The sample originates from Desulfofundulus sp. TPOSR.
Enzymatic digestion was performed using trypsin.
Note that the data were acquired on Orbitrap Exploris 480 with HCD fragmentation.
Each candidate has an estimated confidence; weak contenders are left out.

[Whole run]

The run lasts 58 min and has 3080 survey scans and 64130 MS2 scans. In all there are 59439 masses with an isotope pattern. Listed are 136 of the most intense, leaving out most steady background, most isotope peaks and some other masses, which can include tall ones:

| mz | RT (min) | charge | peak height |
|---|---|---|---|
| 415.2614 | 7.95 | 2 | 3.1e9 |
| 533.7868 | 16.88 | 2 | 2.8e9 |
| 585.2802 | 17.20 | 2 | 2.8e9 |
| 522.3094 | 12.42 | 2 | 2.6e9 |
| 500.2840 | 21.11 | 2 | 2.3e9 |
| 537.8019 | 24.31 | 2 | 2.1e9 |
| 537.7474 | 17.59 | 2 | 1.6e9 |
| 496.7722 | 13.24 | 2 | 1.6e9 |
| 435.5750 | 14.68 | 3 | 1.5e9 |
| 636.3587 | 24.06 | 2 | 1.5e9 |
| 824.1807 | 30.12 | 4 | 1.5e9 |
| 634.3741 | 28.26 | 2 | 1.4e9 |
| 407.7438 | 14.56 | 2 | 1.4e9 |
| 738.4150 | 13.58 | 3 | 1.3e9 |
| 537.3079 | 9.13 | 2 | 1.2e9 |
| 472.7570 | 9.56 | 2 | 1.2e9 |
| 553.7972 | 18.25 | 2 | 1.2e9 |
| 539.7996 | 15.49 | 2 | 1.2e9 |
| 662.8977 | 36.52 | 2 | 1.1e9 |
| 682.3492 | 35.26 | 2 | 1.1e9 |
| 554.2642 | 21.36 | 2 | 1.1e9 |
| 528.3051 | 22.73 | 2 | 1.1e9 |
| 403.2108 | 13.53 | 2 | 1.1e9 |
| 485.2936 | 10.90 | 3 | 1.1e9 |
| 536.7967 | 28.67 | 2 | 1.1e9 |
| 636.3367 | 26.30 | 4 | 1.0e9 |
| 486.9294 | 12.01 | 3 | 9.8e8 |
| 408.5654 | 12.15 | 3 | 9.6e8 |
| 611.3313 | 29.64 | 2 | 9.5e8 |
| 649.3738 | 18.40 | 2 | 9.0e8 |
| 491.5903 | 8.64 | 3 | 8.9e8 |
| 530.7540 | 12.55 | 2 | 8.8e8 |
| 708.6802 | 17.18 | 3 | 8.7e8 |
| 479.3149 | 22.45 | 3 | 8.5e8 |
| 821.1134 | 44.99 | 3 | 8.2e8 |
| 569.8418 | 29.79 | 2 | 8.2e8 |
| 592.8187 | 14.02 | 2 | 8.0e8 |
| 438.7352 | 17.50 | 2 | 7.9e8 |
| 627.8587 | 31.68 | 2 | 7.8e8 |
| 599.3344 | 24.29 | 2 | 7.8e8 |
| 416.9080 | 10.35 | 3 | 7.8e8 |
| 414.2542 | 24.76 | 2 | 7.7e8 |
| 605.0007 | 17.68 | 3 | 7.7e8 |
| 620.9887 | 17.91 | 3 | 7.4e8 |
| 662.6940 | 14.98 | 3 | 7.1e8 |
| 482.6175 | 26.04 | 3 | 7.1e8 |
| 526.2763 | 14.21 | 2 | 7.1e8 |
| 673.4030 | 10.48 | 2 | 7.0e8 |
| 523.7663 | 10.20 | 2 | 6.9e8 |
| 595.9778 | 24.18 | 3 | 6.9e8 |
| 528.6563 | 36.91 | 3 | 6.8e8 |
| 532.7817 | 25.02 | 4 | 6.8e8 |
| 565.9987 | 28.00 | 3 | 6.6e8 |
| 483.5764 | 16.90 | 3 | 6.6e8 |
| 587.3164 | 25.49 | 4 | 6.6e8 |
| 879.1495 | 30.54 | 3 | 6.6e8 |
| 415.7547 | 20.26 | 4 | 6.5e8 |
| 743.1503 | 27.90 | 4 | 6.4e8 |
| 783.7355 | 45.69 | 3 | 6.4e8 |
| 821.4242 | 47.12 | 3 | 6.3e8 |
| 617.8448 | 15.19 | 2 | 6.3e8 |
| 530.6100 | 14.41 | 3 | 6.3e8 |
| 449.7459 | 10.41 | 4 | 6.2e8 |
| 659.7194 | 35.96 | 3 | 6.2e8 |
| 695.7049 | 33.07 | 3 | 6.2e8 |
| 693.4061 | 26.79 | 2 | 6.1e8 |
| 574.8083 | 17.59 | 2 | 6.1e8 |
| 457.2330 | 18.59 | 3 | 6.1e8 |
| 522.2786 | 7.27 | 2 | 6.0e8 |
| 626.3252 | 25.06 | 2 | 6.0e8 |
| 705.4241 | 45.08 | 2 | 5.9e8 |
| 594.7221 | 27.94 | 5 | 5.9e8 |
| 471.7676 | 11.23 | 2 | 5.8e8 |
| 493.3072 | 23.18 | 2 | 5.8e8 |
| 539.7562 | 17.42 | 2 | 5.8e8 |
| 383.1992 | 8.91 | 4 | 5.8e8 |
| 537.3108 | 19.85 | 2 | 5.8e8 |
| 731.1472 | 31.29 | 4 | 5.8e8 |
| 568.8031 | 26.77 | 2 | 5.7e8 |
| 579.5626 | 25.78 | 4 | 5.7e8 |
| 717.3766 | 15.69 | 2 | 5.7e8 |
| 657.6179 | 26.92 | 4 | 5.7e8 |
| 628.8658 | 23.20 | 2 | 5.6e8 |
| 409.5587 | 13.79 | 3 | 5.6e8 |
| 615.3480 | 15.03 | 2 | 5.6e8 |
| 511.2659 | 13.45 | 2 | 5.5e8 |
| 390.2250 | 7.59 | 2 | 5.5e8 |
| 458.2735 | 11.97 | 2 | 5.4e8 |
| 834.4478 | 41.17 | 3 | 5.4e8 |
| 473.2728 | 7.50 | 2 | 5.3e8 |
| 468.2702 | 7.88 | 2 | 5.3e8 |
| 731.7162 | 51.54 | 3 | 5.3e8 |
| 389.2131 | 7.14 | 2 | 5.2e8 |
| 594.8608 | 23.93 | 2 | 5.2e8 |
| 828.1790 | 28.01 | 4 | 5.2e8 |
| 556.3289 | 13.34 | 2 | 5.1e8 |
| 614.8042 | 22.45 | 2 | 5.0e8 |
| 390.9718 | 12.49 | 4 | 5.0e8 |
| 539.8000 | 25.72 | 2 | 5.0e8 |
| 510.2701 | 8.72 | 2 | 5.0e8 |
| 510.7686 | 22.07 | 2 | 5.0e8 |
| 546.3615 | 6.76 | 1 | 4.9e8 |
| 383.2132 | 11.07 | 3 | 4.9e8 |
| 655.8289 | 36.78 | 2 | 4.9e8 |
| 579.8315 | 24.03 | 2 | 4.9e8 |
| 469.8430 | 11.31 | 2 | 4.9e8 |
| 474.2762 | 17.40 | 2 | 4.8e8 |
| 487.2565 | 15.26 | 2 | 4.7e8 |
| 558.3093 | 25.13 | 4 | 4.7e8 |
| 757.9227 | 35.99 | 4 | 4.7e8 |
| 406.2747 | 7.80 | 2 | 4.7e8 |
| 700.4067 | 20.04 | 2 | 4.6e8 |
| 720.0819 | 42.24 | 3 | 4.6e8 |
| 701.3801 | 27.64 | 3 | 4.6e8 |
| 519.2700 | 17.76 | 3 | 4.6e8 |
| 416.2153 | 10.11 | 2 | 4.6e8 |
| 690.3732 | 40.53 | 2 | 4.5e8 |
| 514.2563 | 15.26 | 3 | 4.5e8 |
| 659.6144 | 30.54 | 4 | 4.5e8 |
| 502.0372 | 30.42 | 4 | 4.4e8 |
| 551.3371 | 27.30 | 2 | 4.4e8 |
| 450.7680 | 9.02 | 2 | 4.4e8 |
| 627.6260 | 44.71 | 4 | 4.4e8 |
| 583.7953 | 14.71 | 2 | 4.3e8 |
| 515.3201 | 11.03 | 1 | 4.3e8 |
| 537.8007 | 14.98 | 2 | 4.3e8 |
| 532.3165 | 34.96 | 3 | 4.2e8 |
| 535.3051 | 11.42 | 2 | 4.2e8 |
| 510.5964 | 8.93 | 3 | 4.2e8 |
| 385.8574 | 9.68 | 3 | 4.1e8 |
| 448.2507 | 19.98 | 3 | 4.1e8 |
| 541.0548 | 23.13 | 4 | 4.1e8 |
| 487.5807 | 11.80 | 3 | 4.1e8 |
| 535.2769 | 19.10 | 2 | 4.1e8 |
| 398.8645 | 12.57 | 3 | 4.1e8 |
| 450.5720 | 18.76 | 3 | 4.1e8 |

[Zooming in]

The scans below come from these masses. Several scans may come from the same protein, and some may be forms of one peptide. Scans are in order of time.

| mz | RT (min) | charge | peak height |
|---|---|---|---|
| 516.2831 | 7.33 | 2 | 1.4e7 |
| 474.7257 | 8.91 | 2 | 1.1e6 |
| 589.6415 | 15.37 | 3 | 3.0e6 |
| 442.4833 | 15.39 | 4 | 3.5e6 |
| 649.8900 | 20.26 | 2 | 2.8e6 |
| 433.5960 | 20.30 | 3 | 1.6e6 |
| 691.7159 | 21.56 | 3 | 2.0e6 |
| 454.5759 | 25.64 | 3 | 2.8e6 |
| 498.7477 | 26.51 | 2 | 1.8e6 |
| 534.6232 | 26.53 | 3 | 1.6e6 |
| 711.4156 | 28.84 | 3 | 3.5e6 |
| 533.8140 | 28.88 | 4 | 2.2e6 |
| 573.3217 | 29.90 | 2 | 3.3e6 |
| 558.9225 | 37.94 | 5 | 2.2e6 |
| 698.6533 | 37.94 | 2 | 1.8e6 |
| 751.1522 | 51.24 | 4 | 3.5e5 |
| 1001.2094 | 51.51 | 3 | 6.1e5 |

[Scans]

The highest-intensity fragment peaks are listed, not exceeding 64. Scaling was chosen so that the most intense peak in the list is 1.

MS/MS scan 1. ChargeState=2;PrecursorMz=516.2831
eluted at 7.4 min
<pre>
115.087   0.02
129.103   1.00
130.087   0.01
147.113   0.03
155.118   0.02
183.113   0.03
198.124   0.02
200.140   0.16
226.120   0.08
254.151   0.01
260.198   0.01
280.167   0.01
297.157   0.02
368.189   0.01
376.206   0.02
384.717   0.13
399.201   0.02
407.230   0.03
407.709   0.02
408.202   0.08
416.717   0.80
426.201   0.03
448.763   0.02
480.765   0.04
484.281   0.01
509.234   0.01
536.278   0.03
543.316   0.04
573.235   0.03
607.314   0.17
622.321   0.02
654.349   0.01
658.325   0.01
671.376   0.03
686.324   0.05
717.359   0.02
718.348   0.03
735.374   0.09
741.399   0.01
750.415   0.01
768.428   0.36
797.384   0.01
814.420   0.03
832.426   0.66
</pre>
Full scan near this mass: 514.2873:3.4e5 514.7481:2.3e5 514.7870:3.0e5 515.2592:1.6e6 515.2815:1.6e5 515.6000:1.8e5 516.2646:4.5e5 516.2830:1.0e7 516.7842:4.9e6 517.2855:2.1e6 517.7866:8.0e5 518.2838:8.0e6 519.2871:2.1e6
Proposed peptide: AKPQAEM[+15.9949]LK (almost certain)
Protein: DUF1634 domain-containing protein (SAMN02745219_00281, A0A1M6B2Y6, Desulfofundulus thermosubterraneus)
Fragment ions: 129.103: y1-H2O, 130.087: y1-NH3, 147.113: y1, 183.113: b2-NH3, 198.124: internal PQ-CO, 200.140: b2, 226.120: internal PQ, 260.198: y2, 280.167: b3-NH3, 297.157: internal PQA, 368.189: y6^2, 384.717: y7-CH4SO^2, 407.230: y3, 407.709: y7-H2O^2, 408.202: y7-NH3^2, 416.717: y7^2, 426.201: internal PQAE, 448.763: y8-CH4SO^2, 480.765: y8^2, 484.281: precursor-CH4SO^2, 536.278: y4, 543.316: y5-CH4SO, 573.235: internal PQAEM[+15.9949], 607.314: y5, 671.376: y6-CH4SO, 686.324: internal PQAEM[+15.9949]L, 717.359: y6-H2O, 718.348: y6-NH3, 735.374: y6, 768.428: y7-CH4SO, 814.420: y7-H2O, 832.426: y7

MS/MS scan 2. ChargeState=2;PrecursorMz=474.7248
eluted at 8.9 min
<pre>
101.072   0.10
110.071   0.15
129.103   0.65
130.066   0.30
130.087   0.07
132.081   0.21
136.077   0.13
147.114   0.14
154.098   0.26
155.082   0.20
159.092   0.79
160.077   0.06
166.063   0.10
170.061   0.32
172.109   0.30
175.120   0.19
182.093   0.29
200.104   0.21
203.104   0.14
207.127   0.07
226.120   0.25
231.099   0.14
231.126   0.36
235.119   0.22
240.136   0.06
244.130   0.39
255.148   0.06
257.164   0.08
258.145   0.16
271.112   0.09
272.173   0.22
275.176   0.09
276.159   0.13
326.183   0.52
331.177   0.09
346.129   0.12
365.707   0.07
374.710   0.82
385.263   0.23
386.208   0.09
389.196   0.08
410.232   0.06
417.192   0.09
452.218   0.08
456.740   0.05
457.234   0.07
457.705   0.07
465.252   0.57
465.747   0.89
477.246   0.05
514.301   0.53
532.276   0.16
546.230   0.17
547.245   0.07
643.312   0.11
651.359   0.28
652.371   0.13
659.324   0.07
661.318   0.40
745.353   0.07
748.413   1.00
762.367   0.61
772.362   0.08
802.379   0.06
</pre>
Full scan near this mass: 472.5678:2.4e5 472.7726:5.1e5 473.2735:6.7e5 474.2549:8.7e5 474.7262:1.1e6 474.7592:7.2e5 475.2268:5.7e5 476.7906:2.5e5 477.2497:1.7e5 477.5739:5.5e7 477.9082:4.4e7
Proposed peptide: WTEEQQK (almost certain)
Protein: ATP-dependent helicase/nuclease subunit A (addA, A0A1M6H9V7, Desulfofundulus thermosubterraneus)
Fragment ions: 101.072: imm. Q, 129.103: y1-H2O, 130.087: y1-NH3, 147.114: y1, 159.092: imm. W, 257.164: y2-H2O, 258.145: y2-NH3, 275.176: y2, 386.208: y3-NH3, 532.276: y4, 546.230: b4, 643.312: y5-H2O, 661.318: y5, 745.353: y6-NH3, 762.367: y6

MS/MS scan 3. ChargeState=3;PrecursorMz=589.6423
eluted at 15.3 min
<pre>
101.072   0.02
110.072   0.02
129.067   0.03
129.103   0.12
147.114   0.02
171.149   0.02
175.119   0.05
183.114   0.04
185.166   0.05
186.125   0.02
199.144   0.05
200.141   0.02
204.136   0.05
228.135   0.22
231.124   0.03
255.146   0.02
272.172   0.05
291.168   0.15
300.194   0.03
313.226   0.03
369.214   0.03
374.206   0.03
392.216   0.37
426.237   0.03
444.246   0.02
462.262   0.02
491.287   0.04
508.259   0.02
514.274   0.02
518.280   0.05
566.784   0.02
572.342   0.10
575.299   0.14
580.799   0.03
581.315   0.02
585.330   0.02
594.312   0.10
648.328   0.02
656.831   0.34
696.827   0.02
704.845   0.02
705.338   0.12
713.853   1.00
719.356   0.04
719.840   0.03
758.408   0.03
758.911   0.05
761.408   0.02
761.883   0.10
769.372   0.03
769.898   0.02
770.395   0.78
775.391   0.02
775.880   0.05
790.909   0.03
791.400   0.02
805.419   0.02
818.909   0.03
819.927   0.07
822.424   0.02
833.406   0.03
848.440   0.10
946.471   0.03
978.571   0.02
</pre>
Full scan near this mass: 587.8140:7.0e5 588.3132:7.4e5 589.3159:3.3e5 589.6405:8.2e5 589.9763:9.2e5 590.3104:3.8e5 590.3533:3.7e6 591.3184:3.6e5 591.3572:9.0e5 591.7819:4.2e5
Proposed peptide: AGVINYNGRLDANHPR (almost certain)
Protein: Uncharacterized 2Fe-2 and 4Fe-4S clusters-containing protein, contains DUF4445 domain (SAMN02745219_03404, A0A1M6MDG4, Desulfofundulus thermosubterraneus)
Fragment ions: 101.072: a2, 110.072: imm. H, 129.067: b2, 175.119: y1, 200.141: a3, 228.135: b3, 255.146: y2-NH3, 272.172: y2, 518.280: y9^2, 566.784: y10-NH3^2, 575.299: y10^2, 594.312: y5, 656.831: y11^2, 704.845: y12-H2O^2, 705.338: y12-NH3^2, 713.853: y12^2, 761.883: y13-NH3^2, 770.395: y13^2, 819.927: y14^2, 822.424: y7, 848.440: y15^2

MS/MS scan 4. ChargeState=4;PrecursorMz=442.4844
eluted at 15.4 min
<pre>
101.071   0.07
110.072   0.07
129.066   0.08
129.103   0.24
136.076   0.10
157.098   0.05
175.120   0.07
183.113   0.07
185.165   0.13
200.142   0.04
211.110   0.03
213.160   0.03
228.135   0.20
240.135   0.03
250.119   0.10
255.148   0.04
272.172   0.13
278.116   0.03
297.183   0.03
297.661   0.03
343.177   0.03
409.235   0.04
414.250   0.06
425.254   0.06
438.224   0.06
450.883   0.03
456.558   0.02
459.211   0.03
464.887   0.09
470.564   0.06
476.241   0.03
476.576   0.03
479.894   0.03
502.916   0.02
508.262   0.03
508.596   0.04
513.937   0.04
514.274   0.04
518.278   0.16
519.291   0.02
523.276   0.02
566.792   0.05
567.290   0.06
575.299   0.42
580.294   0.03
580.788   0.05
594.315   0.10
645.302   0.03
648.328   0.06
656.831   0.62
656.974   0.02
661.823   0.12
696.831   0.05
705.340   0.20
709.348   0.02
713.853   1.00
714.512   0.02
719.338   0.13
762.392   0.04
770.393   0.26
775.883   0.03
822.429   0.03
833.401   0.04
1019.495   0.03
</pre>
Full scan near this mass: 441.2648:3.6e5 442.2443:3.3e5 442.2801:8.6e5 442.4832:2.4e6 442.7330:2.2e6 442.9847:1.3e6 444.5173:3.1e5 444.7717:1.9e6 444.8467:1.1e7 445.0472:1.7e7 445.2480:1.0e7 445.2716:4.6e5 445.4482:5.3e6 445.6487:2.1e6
The same neutral mass as scan 3, at another charge and at about the same time. The peaks in common include that scan's y2, y5, y7, y9^2, y10^2, y11^2, y12^2 and y13^2.
Proposed peptide: AGVINYNGRLDANHPR (almost certain)
Protein: Uncharacterized 2Fe-2 and 4Fe-4S clusters-containing protein, contains DUF4445 domain (SAMN02745219_03404, A0A1M6MDG4, Desulfofundulus thermosubterraneus)
Fragment ions: 101.071: a2, 110.072: imm. H, 129.066: b2, 129.103: internal GV-CO, 136.076: imm. Y, 157.098: internal GV, 175.120: y1, 185.165: internal VI-CO, 200.142: a3, 213.160: internal VI, 228.135: b3, 250.119: internal NY-CO, 255.148: y2-NH3, 272.172: y2, 278.116: internal NY, 297.661: y5^2, 409.235: y3, 438.224: y11^3, 476.241: y12^3, 476.576: y12^3 iso1, 513.937: y13^3, 514.274: y13^3 iso1, 518.278: y9^2, 523.276: y4, 566.792: y10-NH3^2, 567.290: y10-NH3^2 iso1, 575.299: y10^2, 594.315: y5, 648.328: y11-NH3^2, 656.831: y11^2, 705.340: y12-NH3^2, 709.348: y6, 713.853: y12^2, 770.393: y13^2, 822.429: y7

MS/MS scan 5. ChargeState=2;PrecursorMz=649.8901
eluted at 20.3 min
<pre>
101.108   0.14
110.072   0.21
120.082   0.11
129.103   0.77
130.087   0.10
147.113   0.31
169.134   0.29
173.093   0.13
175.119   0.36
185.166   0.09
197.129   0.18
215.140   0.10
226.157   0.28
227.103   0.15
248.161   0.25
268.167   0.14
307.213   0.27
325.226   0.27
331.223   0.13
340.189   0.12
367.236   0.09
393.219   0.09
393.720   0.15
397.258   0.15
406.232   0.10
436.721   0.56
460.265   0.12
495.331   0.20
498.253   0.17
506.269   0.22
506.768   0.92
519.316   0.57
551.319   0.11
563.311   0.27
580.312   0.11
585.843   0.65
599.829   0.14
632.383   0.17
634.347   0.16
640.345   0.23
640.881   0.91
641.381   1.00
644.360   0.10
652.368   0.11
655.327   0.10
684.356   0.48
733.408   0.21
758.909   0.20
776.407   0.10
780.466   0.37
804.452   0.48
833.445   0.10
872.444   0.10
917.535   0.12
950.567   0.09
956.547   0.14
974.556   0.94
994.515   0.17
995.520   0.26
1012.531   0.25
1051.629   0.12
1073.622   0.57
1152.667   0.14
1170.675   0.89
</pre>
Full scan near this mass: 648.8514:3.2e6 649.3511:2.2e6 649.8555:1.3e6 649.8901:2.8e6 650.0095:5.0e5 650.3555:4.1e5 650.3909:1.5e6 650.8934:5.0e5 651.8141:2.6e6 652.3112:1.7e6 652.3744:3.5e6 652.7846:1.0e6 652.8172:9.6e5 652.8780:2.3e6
Proposed peptide: KPVGLAVDLGTTK (almost certain)
Protein: Uncharacterized 2Fe-2 and 4Fe-4S clusters-containing protein, contains DUF4445 domain (SAMN02745219_03404, A0A1M6MDG4, Desulfofundulus thermosubterraneus)
Fragment ions: 101.108: a1, 129.103: y1-H2O, 130.087: y1-NH3, 147.113: y1, 169.134: internal PV-CO, 197.129: internal PV, 226.157: b2, 248.161: y2, 307.213: b3-H2O, 325.226: b3, 367.236: internal PVGL, 393.720: y8-H2O^2, 406.232: y4, 495.331: b5, 519.316: y5, 585.843: y12^2, 634.347: y6, 640.881: precursor-H2O^2, 641.381: precursor-NH3^2, 733.408: y7, 780.466: b8, 804.452: y8, 917.535: y9, 950.567: b10, 956.547: y10-H2O, 974.556: y10, 1051.629: b11, 1073.622: y11, 1152.667: b12, 1170.675: y12

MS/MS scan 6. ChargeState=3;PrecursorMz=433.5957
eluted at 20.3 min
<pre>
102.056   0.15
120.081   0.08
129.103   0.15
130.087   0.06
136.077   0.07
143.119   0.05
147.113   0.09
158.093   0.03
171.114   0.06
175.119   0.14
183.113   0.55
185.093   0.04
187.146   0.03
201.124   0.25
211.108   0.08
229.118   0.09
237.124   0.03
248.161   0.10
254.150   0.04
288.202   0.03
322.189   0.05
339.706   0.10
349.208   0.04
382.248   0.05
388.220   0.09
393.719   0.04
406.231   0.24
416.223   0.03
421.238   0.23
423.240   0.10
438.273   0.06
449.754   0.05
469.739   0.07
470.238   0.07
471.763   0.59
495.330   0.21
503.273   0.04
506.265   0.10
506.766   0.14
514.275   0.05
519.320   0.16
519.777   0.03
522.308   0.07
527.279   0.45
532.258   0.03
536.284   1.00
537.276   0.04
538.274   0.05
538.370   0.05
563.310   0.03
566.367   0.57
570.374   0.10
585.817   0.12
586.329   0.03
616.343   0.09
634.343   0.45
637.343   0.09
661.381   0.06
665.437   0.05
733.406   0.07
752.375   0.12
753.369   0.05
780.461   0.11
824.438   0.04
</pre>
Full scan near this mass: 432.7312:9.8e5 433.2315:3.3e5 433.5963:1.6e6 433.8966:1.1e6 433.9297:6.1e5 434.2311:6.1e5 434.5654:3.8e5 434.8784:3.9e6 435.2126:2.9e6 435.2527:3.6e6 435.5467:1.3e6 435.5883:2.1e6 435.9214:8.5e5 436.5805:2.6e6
The same neutral mass as scan 5, at another charge and at about the same time. Shared peaks include scan 5's b5, b8, y1, y2, y4, y5, y6 and y7.
Proposed peptide: KPVGLAVDLGTTK (almost certain)
Protein: Uncharacterized 2Fe-2 and 4Fe-4S clusters-containing protein, contains DUF4445 domain (SAMN02745219_03404, A0A1M6MDG4, Desulfofundulus thermosubterraneus)
Fragment ions: 129.103: y1-H2O, 130.087: y1-NH3, 147.113: y1, 183.113: b4-NH3^2, 248.161: y2, 254.150: internal PVG, 349.208: y3, 382.248: b4, 388.220: y4-H2O, 393.719: y8-H2O^2, 406.231: y4, 438.273: b9-H2O^2, 495.330: b5, 519.320: y5, 538.370: a6, 566.367: b6, 634.343: y6, 665.437: b7, 733.406: y7, 780.461: b8

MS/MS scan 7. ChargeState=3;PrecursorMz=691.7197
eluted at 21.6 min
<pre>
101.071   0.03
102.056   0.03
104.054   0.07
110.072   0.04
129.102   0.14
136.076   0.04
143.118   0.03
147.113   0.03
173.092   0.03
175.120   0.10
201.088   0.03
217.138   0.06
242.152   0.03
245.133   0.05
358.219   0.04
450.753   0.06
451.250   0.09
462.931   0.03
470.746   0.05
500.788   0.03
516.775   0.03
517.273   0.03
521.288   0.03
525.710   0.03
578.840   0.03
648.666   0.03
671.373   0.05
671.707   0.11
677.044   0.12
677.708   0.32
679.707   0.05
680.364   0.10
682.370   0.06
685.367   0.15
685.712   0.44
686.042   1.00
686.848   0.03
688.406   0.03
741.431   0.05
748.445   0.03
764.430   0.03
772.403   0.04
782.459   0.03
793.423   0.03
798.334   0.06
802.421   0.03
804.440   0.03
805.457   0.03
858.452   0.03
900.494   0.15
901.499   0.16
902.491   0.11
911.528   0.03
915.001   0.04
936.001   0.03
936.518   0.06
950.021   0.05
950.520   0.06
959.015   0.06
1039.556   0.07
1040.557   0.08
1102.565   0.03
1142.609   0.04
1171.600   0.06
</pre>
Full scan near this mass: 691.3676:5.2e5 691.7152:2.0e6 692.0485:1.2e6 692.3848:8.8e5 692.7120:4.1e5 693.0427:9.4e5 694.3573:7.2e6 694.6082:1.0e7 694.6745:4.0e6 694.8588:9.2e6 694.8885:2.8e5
Proposed peptide: MILLSETERRRAEEIAR (less likely)
Protein: Uncharacterized 2Fe-2 and 4Fe-4S clusters-containing protein, contains DUF4445 domain (SAMN02745219_03404, A0A1M6MDG4, Desulfofundulus thermosubterraneus), if the peptide is right
Fragment ions: 102.056: imm. E, 104.054: imm. M, 173.092: internal AE-CO, 175.120: y1, 201.088: internal AE, 217.138: a2, 245.133: b2, 358.219: b3, 500.788: y8^2, 578.840: y9^2, 685.367: y11-NH3^2, 685.712: precursor-H2O^3, 686.042: precursor-NH3^3, 793.423: b13^2, 858.452: y14^2, 915.001: y15^2, 950.021: b16^2, 950.520: b16^2 iso1

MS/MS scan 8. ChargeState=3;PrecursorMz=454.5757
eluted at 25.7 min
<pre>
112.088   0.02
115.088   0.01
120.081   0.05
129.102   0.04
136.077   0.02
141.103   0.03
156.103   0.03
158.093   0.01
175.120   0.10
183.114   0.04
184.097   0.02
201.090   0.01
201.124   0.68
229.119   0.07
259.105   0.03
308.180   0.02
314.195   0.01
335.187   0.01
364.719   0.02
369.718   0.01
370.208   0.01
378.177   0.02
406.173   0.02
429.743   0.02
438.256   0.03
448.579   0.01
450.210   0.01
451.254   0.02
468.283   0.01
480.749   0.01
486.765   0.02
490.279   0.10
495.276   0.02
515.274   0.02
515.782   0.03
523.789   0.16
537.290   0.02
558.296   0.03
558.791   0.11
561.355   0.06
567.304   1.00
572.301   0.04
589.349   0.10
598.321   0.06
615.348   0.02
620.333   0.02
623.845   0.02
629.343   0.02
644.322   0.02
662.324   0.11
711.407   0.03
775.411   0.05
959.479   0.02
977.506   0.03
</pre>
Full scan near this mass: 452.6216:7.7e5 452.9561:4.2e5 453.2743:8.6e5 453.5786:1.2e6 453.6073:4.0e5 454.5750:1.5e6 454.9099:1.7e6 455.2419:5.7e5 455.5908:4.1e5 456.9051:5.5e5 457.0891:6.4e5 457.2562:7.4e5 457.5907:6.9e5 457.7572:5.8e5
Proposed peptide: DLSGNFLFHRR (almost certain)
Protein: ATP-dependent helicase/nuclease subunit A (addA, A0A1M6H9V7, Desulfofundulus thermosubterraneus)
Fragment ions: 112.088: imm. R-NH3, 120.081: imm. F, 158.093: y1-NH3, 175.120: y1, 201.124: a2, 229.119: b2, 259.105: internal SGN, 308.180: y4^2, 314.195: y2-NH3, 364.719: y5^2, 406.173: internal SGNF, 429.743: y6-NH3^2, 438.256: y6^2, 448.579: precursor-H2O^3, 451.254: y3-NH3, 468.283: y3, 486.765: y7-NH3^2, 495.276: y7^2, 515.274: y8-NH3^2, 523.789: y8^2, 558.296: y9-H2O^2, 558.791: y9-NH3^2, 567.304: y9^2, 598.321: y4-NH3, 615.348: y4, 623.845: y10^2, 711.407: y5-NH3

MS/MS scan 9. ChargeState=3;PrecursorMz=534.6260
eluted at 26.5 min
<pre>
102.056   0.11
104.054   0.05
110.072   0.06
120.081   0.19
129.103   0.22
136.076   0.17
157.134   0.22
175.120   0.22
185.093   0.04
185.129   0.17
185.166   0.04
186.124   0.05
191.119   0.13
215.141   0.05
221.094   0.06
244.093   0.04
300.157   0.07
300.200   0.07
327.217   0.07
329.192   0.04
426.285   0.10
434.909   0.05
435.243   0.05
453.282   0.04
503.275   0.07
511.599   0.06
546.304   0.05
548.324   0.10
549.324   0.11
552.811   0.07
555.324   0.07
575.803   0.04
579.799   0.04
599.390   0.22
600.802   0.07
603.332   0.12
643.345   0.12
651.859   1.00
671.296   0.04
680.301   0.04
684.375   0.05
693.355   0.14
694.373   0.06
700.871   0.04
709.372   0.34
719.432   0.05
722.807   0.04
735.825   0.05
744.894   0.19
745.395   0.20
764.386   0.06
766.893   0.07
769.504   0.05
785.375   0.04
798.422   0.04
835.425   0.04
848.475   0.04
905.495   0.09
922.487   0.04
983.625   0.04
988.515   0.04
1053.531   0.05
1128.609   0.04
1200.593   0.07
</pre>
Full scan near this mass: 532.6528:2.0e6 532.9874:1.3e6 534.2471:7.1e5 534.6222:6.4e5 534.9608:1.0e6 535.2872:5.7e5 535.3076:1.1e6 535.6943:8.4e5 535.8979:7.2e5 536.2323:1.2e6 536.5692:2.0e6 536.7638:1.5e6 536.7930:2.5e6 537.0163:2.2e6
Proposed peptide: LADPTVFLNRYHR (almost certain)
Protein: ATP-dependent helicase/nuclease subunit A (addA, A0A1M6H9V7, Desulfofundulus thermosubterraneus)
Fragment ions: 110.072: imm. H, 120.081: imm. F, 136.076: imm. Y, 157.134: a2, 175.120: y1, 185.129: b2, 300.157: b3, 434.909: y10^3, 435.243: y10^3 iso1, 503.275: y7^2, 552.811: y8^2, 603.332: y9^2, 643.345: y10-NH3^2, 651.859: y10^2, 709.372: y11^2, 744.894: y12^2, 745.395: y5, 988.515: y7-NH3

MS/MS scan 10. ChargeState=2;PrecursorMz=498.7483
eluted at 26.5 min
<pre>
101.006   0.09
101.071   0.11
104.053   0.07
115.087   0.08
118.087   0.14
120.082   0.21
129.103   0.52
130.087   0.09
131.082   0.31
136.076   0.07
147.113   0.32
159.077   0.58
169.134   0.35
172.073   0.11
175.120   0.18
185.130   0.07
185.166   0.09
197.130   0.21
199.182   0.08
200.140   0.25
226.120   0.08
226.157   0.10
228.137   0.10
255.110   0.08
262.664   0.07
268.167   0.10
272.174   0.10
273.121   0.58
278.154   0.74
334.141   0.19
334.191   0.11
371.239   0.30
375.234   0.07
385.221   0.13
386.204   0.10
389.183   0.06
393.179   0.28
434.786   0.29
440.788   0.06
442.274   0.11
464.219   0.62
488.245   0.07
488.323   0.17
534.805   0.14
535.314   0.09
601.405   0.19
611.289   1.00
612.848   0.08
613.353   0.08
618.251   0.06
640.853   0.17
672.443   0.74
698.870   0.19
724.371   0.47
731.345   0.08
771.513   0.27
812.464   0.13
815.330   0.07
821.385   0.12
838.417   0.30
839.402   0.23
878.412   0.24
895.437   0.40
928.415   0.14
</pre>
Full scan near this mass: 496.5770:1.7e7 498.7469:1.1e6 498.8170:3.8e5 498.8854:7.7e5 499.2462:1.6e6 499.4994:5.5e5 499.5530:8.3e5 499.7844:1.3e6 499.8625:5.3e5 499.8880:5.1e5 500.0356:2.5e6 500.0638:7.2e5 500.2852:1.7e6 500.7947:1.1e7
Proposed peptide: TGNLFADMK (almost certain)
Protein: Heterodisulfide reductase subunit C (SAMN02745219_00998, A0A1M6DTW5, Desulfofundulus thermosubterraneus)
Fragment ions: 104.053: imm. M, 120.082: imm. F, 129.103: y1-H2O, 130.087: y1-NH3, 131.082: a2, 147.113: y1, 159.077: b2, 172.073: internal GN, 200.140: internal NL-CO, 228.137: internal NL, 255.110: b3-H2O, 273.121: b3, 278.154: y2, 334.141: internal FAD, 386.204: b4, 393.179: y3, 464.219: y4, 611.289: y5, 724.371: y6, 821.385: y7-NH3, 838.417: y7, 878.412: y8-NH3, 895.437: y8

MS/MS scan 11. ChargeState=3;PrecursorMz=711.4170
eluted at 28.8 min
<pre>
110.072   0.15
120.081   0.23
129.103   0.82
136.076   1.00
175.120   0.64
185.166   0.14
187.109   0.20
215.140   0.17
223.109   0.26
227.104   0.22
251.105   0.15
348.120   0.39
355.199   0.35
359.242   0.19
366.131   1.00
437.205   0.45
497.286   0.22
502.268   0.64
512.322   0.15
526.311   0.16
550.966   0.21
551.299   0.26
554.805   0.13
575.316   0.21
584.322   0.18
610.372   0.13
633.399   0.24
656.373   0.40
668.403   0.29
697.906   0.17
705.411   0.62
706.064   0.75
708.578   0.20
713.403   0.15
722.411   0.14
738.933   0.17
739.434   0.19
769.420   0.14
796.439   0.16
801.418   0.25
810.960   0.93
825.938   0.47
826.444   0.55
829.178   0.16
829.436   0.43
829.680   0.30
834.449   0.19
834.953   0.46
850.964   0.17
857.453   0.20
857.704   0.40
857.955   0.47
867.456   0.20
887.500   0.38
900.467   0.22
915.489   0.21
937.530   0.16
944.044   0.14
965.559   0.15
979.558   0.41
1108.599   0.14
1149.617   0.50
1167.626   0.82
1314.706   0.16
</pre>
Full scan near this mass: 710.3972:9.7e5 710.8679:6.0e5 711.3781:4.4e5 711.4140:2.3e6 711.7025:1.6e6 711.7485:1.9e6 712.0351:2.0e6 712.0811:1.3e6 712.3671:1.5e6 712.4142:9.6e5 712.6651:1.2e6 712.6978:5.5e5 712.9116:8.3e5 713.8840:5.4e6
Proposed peptide: EILRPEELQLVRPAEIAR (highly likely)
Protein: ATP-dependent helicase/nuclease subunit A (addA, A0A1M6H9V7, Desulfofundulus thermosubterraneus)
Fragment ions: 175.120: y1, 215.140: a2, 359.242: y3, 512.322: b4, 554.805: b9^2, 633.399: y11^2, 656.373: y6, 668.403: y17^3, 697.906: y12^2, 705.411: precursor-H2O^3, 738.933: b12^2, 739.434: b12^2 iso1, 810.960: y14^2, 867.456: b7, 887.500: b15^2, 944.044: b16^2, 979.558: b17^2, 1108.599: b9

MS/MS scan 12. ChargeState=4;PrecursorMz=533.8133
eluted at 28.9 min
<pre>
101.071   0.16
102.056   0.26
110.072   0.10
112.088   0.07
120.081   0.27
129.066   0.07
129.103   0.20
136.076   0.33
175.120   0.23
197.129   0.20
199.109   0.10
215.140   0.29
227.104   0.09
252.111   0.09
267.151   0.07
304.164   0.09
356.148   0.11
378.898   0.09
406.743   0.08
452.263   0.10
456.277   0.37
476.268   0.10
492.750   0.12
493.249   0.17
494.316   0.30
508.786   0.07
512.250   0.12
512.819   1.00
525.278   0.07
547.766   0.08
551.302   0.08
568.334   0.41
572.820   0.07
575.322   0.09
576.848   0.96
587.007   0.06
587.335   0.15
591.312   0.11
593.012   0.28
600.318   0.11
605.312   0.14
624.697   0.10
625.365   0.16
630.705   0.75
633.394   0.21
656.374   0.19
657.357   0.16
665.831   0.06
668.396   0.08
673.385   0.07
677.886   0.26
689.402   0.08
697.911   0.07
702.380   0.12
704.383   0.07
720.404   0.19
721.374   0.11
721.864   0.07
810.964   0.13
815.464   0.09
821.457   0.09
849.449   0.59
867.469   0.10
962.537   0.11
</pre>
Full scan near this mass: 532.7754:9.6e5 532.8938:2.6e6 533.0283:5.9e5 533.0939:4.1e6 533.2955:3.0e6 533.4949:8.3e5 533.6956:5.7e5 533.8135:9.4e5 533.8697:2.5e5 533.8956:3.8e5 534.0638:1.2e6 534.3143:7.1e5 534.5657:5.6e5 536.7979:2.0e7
Same neutral mass as scan 11, at another charge and at about the same time. Recurring here: that scan's b7, y1, y6, y11^2, y12^2, y14^2 and y17^3.
Proposed peptide: EILRPEELQLVRPAEIAR (almost certain)
Protein: ATP-dependent helicase/nuclease subunit A (addA, A0A1M6H9V7, Desulfofundulus thermosubterraneus)
Fragment ions: 101.071: imm. Q, 102.056: a1, 112.088: imm. R-NH3, 175.120: y1, 199.109: internal PE-CO, 215.140: a2, 227.104: internal PE, 356.148: internal PEE, 406.743: y7^2, 456.277: y8^2, 494.316: b4-H2O, 512.250: internal RPEE, 512.819: y9^2, 568.334: y10-NH3^2, 576.848: y10^2, 593.012: y15^3, 630.705: y16^3, 633.394: y11^2, 656.374: y6, 668.396: y17^3, 689.402: y12-NH3^2, 697.911: y12^2, 720.404: b6-H2O, 810.964: y14^2, 849.449: b7-H2O, 867.469: b7, 962.537: b8-H2O

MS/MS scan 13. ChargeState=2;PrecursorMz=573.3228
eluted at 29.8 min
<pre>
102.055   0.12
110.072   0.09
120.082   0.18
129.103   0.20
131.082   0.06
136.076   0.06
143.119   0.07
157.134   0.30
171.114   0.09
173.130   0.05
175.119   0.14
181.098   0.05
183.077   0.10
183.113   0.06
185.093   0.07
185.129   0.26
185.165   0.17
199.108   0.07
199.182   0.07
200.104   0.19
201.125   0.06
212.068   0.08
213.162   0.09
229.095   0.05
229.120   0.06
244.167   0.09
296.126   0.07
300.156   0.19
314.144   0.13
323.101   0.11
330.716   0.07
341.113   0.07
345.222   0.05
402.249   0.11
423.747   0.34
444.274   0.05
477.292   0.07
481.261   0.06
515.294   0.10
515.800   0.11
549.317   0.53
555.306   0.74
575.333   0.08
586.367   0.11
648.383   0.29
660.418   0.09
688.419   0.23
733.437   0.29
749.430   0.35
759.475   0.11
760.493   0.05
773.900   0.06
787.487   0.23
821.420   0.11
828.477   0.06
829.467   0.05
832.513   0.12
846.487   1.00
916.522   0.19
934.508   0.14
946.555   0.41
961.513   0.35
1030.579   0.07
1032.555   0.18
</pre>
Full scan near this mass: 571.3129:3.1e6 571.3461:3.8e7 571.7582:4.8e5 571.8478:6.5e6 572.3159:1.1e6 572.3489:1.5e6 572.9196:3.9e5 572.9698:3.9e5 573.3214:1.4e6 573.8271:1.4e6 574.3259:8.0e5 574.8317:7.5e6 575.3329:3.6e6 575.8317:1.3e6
Compared with scan 9, this peptide measures about 456.23 Da lighter. Recurring here: that scan's b2, b3 and y1. Shifted by that mass, divided by the ion's charge: that scan's y10^2 to 423.747 (y7^2 here), y11^2 to 481.261 (y8^2 here).
Proposed peptide: LADPTVFLNR (almost certain)
Protein: ATP-dependent helicase/nuclease subunit A (addA, A0A1M6H9V7, Desulfofundulus thermosubterraneus)
Fragment ions: 120.082: imm. F, 157.134: a2, 171.114: internal PT-CO, 173.130: internal TV-CO, 175.119: y1, 181.098: internal PT-H2O, 183.113: internal TV-H2O, 185.129: b2, 199.108: internal PT, 201.125: internal TV, 300.156: b3, 402.249: y3, 423.747: y7^2, 481.261: y8^2, 549.317: y4, 648.383: y5, 749.430: y6, 828.477: y7-H2O, 829.467: y7-NH3, 846.487: y7, 961.513: y8, 1032.555: y9

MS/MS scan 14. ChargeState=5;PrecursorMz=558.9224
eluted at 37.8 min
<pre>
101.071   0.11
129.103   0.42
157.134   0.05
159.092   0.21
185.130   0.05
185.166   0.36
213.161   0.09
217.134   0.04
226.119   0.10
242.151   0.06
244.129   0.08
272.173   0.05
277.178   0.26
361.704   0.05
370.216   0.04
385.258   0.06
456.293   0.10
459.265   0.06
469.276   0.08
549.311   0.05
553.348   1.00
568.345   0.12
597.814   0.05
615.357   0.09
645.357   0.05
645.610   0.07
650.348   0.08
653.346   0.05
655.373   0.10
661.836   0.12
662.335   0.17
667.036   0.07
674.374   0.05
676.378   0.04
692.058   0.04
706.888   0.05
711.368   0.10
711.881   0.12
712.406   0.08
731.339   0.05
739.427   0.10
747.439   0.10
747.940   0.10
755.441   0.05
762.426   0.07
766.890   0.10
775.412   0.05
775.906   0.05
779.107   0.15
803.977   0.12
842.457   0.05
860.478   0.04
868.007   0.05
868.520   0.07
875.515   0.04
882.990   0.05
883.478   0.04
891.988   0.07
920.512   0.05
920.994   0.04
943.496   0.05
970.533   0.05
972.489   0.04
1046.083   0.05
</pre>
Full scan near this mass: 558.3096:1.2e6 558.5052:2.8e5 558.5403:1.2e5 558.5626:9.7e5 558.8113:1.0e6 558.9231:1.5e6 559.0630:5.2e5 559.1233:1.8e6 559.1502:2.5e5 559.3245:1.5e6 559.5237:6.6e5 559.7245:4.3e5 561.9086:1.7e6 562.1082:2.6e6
Proposed peptide: LVDKPFQDLQLALKEGQKWPALPR (almost certain)
Protein: ATP-dependent helicase/nuclease subunit A (addA, A0A1M6H9V7, Desulfofundulus thermosubterraneus)
Fragment ions: 101.071: imm. Q, 157.134: internal LA-CO, 159.092: imm. W, 185.130: internal LA, 185.166: a2, 213.161: b2, 242.151: internal LQ, 244.129: internal DK, 272.173: y2, 277.178: y5^2, 361.704: y6-NH3^2, 370.216: y6^2, 385.258: y3, 456.293: y4, 553.348: y5, 655.373: y11^2, 676.378: b12-NH3^2, 739.427: y6, 747.439: y13^2, 747.940: y13^2 iso1, 779.107: b20^3, 803.977: y14^2, 868.007: y15^2, 943.496: b8, 1046.083: y18^2

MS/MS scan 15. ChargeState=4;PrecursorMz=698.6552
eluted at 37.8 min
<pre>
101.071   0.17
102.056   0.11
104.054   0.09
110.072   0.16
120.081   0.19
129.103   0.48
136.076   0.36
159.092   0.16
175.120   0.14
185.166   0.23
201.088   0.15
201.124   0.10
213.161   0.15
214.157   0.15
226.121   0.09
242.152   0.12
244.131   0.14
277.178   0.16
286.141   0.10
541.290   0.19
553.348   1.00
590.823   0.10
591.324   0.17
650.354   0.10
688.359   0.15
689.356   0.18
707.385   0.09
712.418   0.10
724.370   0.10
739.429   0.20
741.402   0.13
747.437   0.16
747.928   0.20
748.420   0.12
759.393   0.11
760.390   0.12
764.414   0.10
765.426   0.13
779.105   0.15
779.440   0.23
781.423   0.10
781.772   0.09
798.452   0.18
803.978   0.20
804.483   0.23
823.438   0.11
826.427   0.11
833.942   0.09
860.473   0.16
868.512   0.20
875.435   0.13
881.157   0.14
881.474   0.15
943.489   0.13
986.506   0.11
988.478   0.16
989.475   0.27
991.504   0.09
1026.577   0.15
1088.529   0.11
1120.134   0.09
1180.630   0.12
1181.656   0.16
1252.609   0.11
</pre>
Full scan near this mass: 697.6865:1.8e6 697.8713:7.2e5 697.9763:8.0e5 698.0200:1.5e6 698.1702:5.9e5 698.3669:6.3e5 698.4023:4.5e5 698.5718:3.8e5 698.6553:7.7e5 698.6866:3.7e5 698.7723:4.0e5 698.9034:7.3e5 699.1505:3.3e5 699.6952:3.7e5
Proposed peptide: LVDKPFQDLQLALKEGQKWPALPR picked at isotope +1 (highly likely)
Protein: ATP-dependent helicase/nuclease subunit A (addA, A0A1M6H9V7, Desulfofundulus thermosubterraneus)
Fragment ions: 101.071: imm. Q, 102.056: imm. E, 120.081: imm. F, 159.092: imm. W, 175.120: y1, 185.166: a2, 213.161: b2, 277.178: y5^2, 553.348: y5, 591.324: y10^2, 739.429: y6, 747.437: y13^2, 779.105: b20^3, 779.440: b20^3 iso1, 803.978: y14^2, 804.483: y14^2 iso1, 943.489: b8, 1026.577: b18^2, 1181.656: y10

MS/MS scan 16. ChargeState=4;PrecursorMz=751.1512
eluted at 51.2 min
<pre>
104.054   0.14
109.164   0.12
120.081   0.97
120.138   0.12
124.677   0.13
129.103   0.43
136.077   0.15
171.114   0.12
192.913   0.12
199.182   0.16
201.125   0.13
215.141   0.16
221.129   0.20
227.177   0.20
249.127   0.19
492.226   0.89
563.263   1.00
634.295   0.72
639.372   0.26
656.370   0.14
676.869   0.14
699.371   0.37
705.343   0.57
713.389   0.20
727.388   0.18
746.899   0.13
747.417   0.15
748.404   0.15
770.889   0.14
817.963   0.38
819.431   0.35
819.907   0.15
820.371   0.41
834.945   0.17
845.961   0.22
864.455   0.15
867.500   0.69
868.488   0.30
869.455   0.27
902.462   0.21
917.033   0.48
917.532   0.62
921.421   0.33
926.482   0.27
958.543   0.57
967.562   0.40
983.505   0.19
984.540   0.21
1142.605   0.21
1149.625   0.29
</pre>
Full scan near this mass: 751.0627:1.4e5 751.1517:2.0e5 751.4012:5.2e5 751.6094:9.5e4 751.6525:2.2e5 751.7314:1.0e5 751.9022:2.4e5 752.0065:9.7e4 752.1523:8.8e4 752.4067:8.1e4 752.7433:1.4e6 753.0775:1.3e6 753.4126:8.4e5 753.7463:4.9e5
Proposed peptide: LLDEKNPVDLDRLLVVTFTDAAAGEMR (highly likely)
Protein: ATP-dependent helicase/nuclease subunit A (addA, A0A1M6H9V7, Desulfofundulus thermosubterraneus)
Fragment ions: 104.054: imm. M, 120.081: imm. F, 199.182: a2, 201.125: internal VT, 221.129: internal TF-CO, 227.177: b2, 249.127: internal TF, 492.226: y4, 563.263: y5, 634.295: y6, 705.343: y7, 713.389: b6, 746.899: precursor-NH3^4, 817.963: b14^2, 820.371: y8, 867.500: b15^2, 917.033: b16^2, 917.532: b16^2 iso1, 921.421: y9, 958.543: b17-H2O^2, 967.562: b17^2

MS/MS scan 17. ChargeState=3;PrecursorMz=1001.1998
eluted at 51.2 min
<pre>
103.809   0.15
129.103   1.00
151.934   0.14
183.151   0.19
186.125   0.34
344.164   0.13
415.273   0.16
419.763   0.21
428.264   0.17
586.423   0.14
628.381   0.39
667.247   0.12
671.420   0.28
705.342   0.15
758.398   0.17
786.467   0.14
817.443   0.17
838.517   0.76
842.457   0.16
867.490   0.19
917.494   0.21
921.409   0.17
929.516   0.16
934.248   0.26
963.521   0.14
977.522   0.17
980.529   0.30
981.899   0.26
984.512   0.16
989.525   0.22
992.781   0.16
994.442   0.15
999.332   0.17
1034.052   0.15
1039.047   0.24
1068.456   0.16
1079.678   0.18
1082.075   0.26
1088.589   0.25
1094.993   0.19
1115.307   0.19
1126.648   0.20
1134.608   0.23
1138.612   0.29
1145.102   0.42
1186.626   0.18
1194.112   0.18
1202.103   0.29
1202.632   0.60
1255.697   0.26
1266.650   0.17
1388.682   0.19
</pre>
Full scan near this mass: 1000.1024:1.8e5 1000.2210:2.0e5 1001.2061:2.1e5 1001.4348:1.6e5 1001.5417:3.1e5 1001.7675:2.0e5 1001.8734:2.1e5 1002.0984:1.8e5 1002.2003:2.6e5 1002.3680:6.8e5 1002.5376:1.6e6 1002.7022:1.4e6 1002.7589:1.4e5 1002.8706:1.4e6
The same neutral mass as scan 16, in a different charge state and at about the same time. Recurring here: that scan's b15^2, y7 and y9.
Proposed peptide: LLDEKNPVDLDRLLVVTFTDAAAGEMR (highly likely)
Protein: ATP-dependent helicase/nuclease subunit A (addA, A0A1M6H9V7, Desulfofundulus thermosubterraneus)
Fragment ions: 344.164: y7-H2O^2, 705.342: y7, 867.490: b15^2, 921.409: y9, 980.529: y18-H2O^2, 989.525: y18^2, 1145.102: y21^2, 1202.103: y22^2, 1255.697: b23^2

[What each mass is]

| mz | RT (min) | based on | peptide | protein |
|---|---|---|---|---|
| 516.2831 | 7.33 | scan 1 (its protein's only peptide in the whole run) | AKPQAEM[+15.9949]LK | DUF1634 domain-containing protein (A0A1M6B2Y6) (rests on one peptide) |
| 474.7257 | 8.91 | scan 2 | WTEEQQK | addA |
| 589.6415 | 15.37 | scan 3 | AGVINYNGRLDANHPR | Uncharacterized 2Fe-2 and 4Fe-4S clusters-containing protein, contains DUF4445 domain (A0A1M6MDG4) |
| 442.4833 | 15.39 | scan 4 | AGVINYNGRLDANHPR | Uncharacterized 2Fe-2 and 4Fe-4S clusters-containing protein, contains DUF4445 domain (A0A1M6MDG4) |
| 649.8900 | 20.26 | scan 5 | KPVGLAVDLGTTK | Uncharacterized 2Fe-2 and 4Fe-4S clusters-containing protein, contains DUF4445 domain (A0A1M6MDG4) |
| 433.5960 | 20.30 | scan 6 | KPVGLAVDLGTTK | Uncharacterized 2Fe-2 and 4Fe-4S clusters-containing protein, contains DUF4445 domain (A0A1M6MDG4) |
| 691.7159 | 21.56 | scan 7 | MILLSETERRRAEEIAR (only a guess) | Uncharacterized 2Fe-2 and 4Fe-4S clusters-containing protein, contains DUF4445 domain (A0A1M6MDG4), if the peptide is right |
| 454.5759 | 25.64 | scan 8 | DLSGNFLFHRR | addA |
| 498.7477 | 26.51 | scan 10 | TGNLFADMK | Heterodisulfide reductase subunit C (A0A1M6DTW5) |
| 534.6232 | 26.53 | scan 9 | LADPTVFLNRYHR | addA |
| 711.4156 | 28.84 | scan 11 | EILRPEELQLVRPAEIAR | addA |
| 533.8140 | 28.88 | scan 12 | EILRPEELQLVRPAEIAR | addA |
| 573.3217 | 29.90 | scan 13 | LADPTVFLNR | addA |
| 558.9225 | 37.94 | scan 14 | LVDKPFQDLQLALKEGQKWPALPR | addA |
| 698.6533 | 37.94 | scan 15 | LVDKPFQDLQLALKEGQKWPALPR picked at isotope +1 | addA |
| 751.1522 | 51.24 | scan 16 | LLDEKNPVDLDRLLVVTFTDAAAGEMR | addA |
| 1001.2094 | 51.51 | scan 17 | LLDEKNPVDLDRLLVVTFTDAAAGEMR | addA |

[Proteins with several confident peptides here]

- Scans 2, 8, 9, 11, 12, 13, 14, 15, 16 and 17: 7 peptides of ATP-dependent helicase/nuclease subunit A (addA, A0A1M6H9V7, Desulfofundulus thermosubterraneus). These scans cover residues 6-12, 43-69, 271-294, 459-471, 851-861 and 1166-1183 of its 1304 residues.
- Scans 3, 4, 5 and 6: 2 peptides of Uncharacterized 2Fe-2 and 4Fe-4S clusters-containing protein, contains DUF4445 domain (SAMN02745219_03404, A0A1M6MDG4, Desulfofundulus thermosubterraneus). These scans cover residues 194-206 and 448-463 of its 610 residues. Scan 7 may belong here too.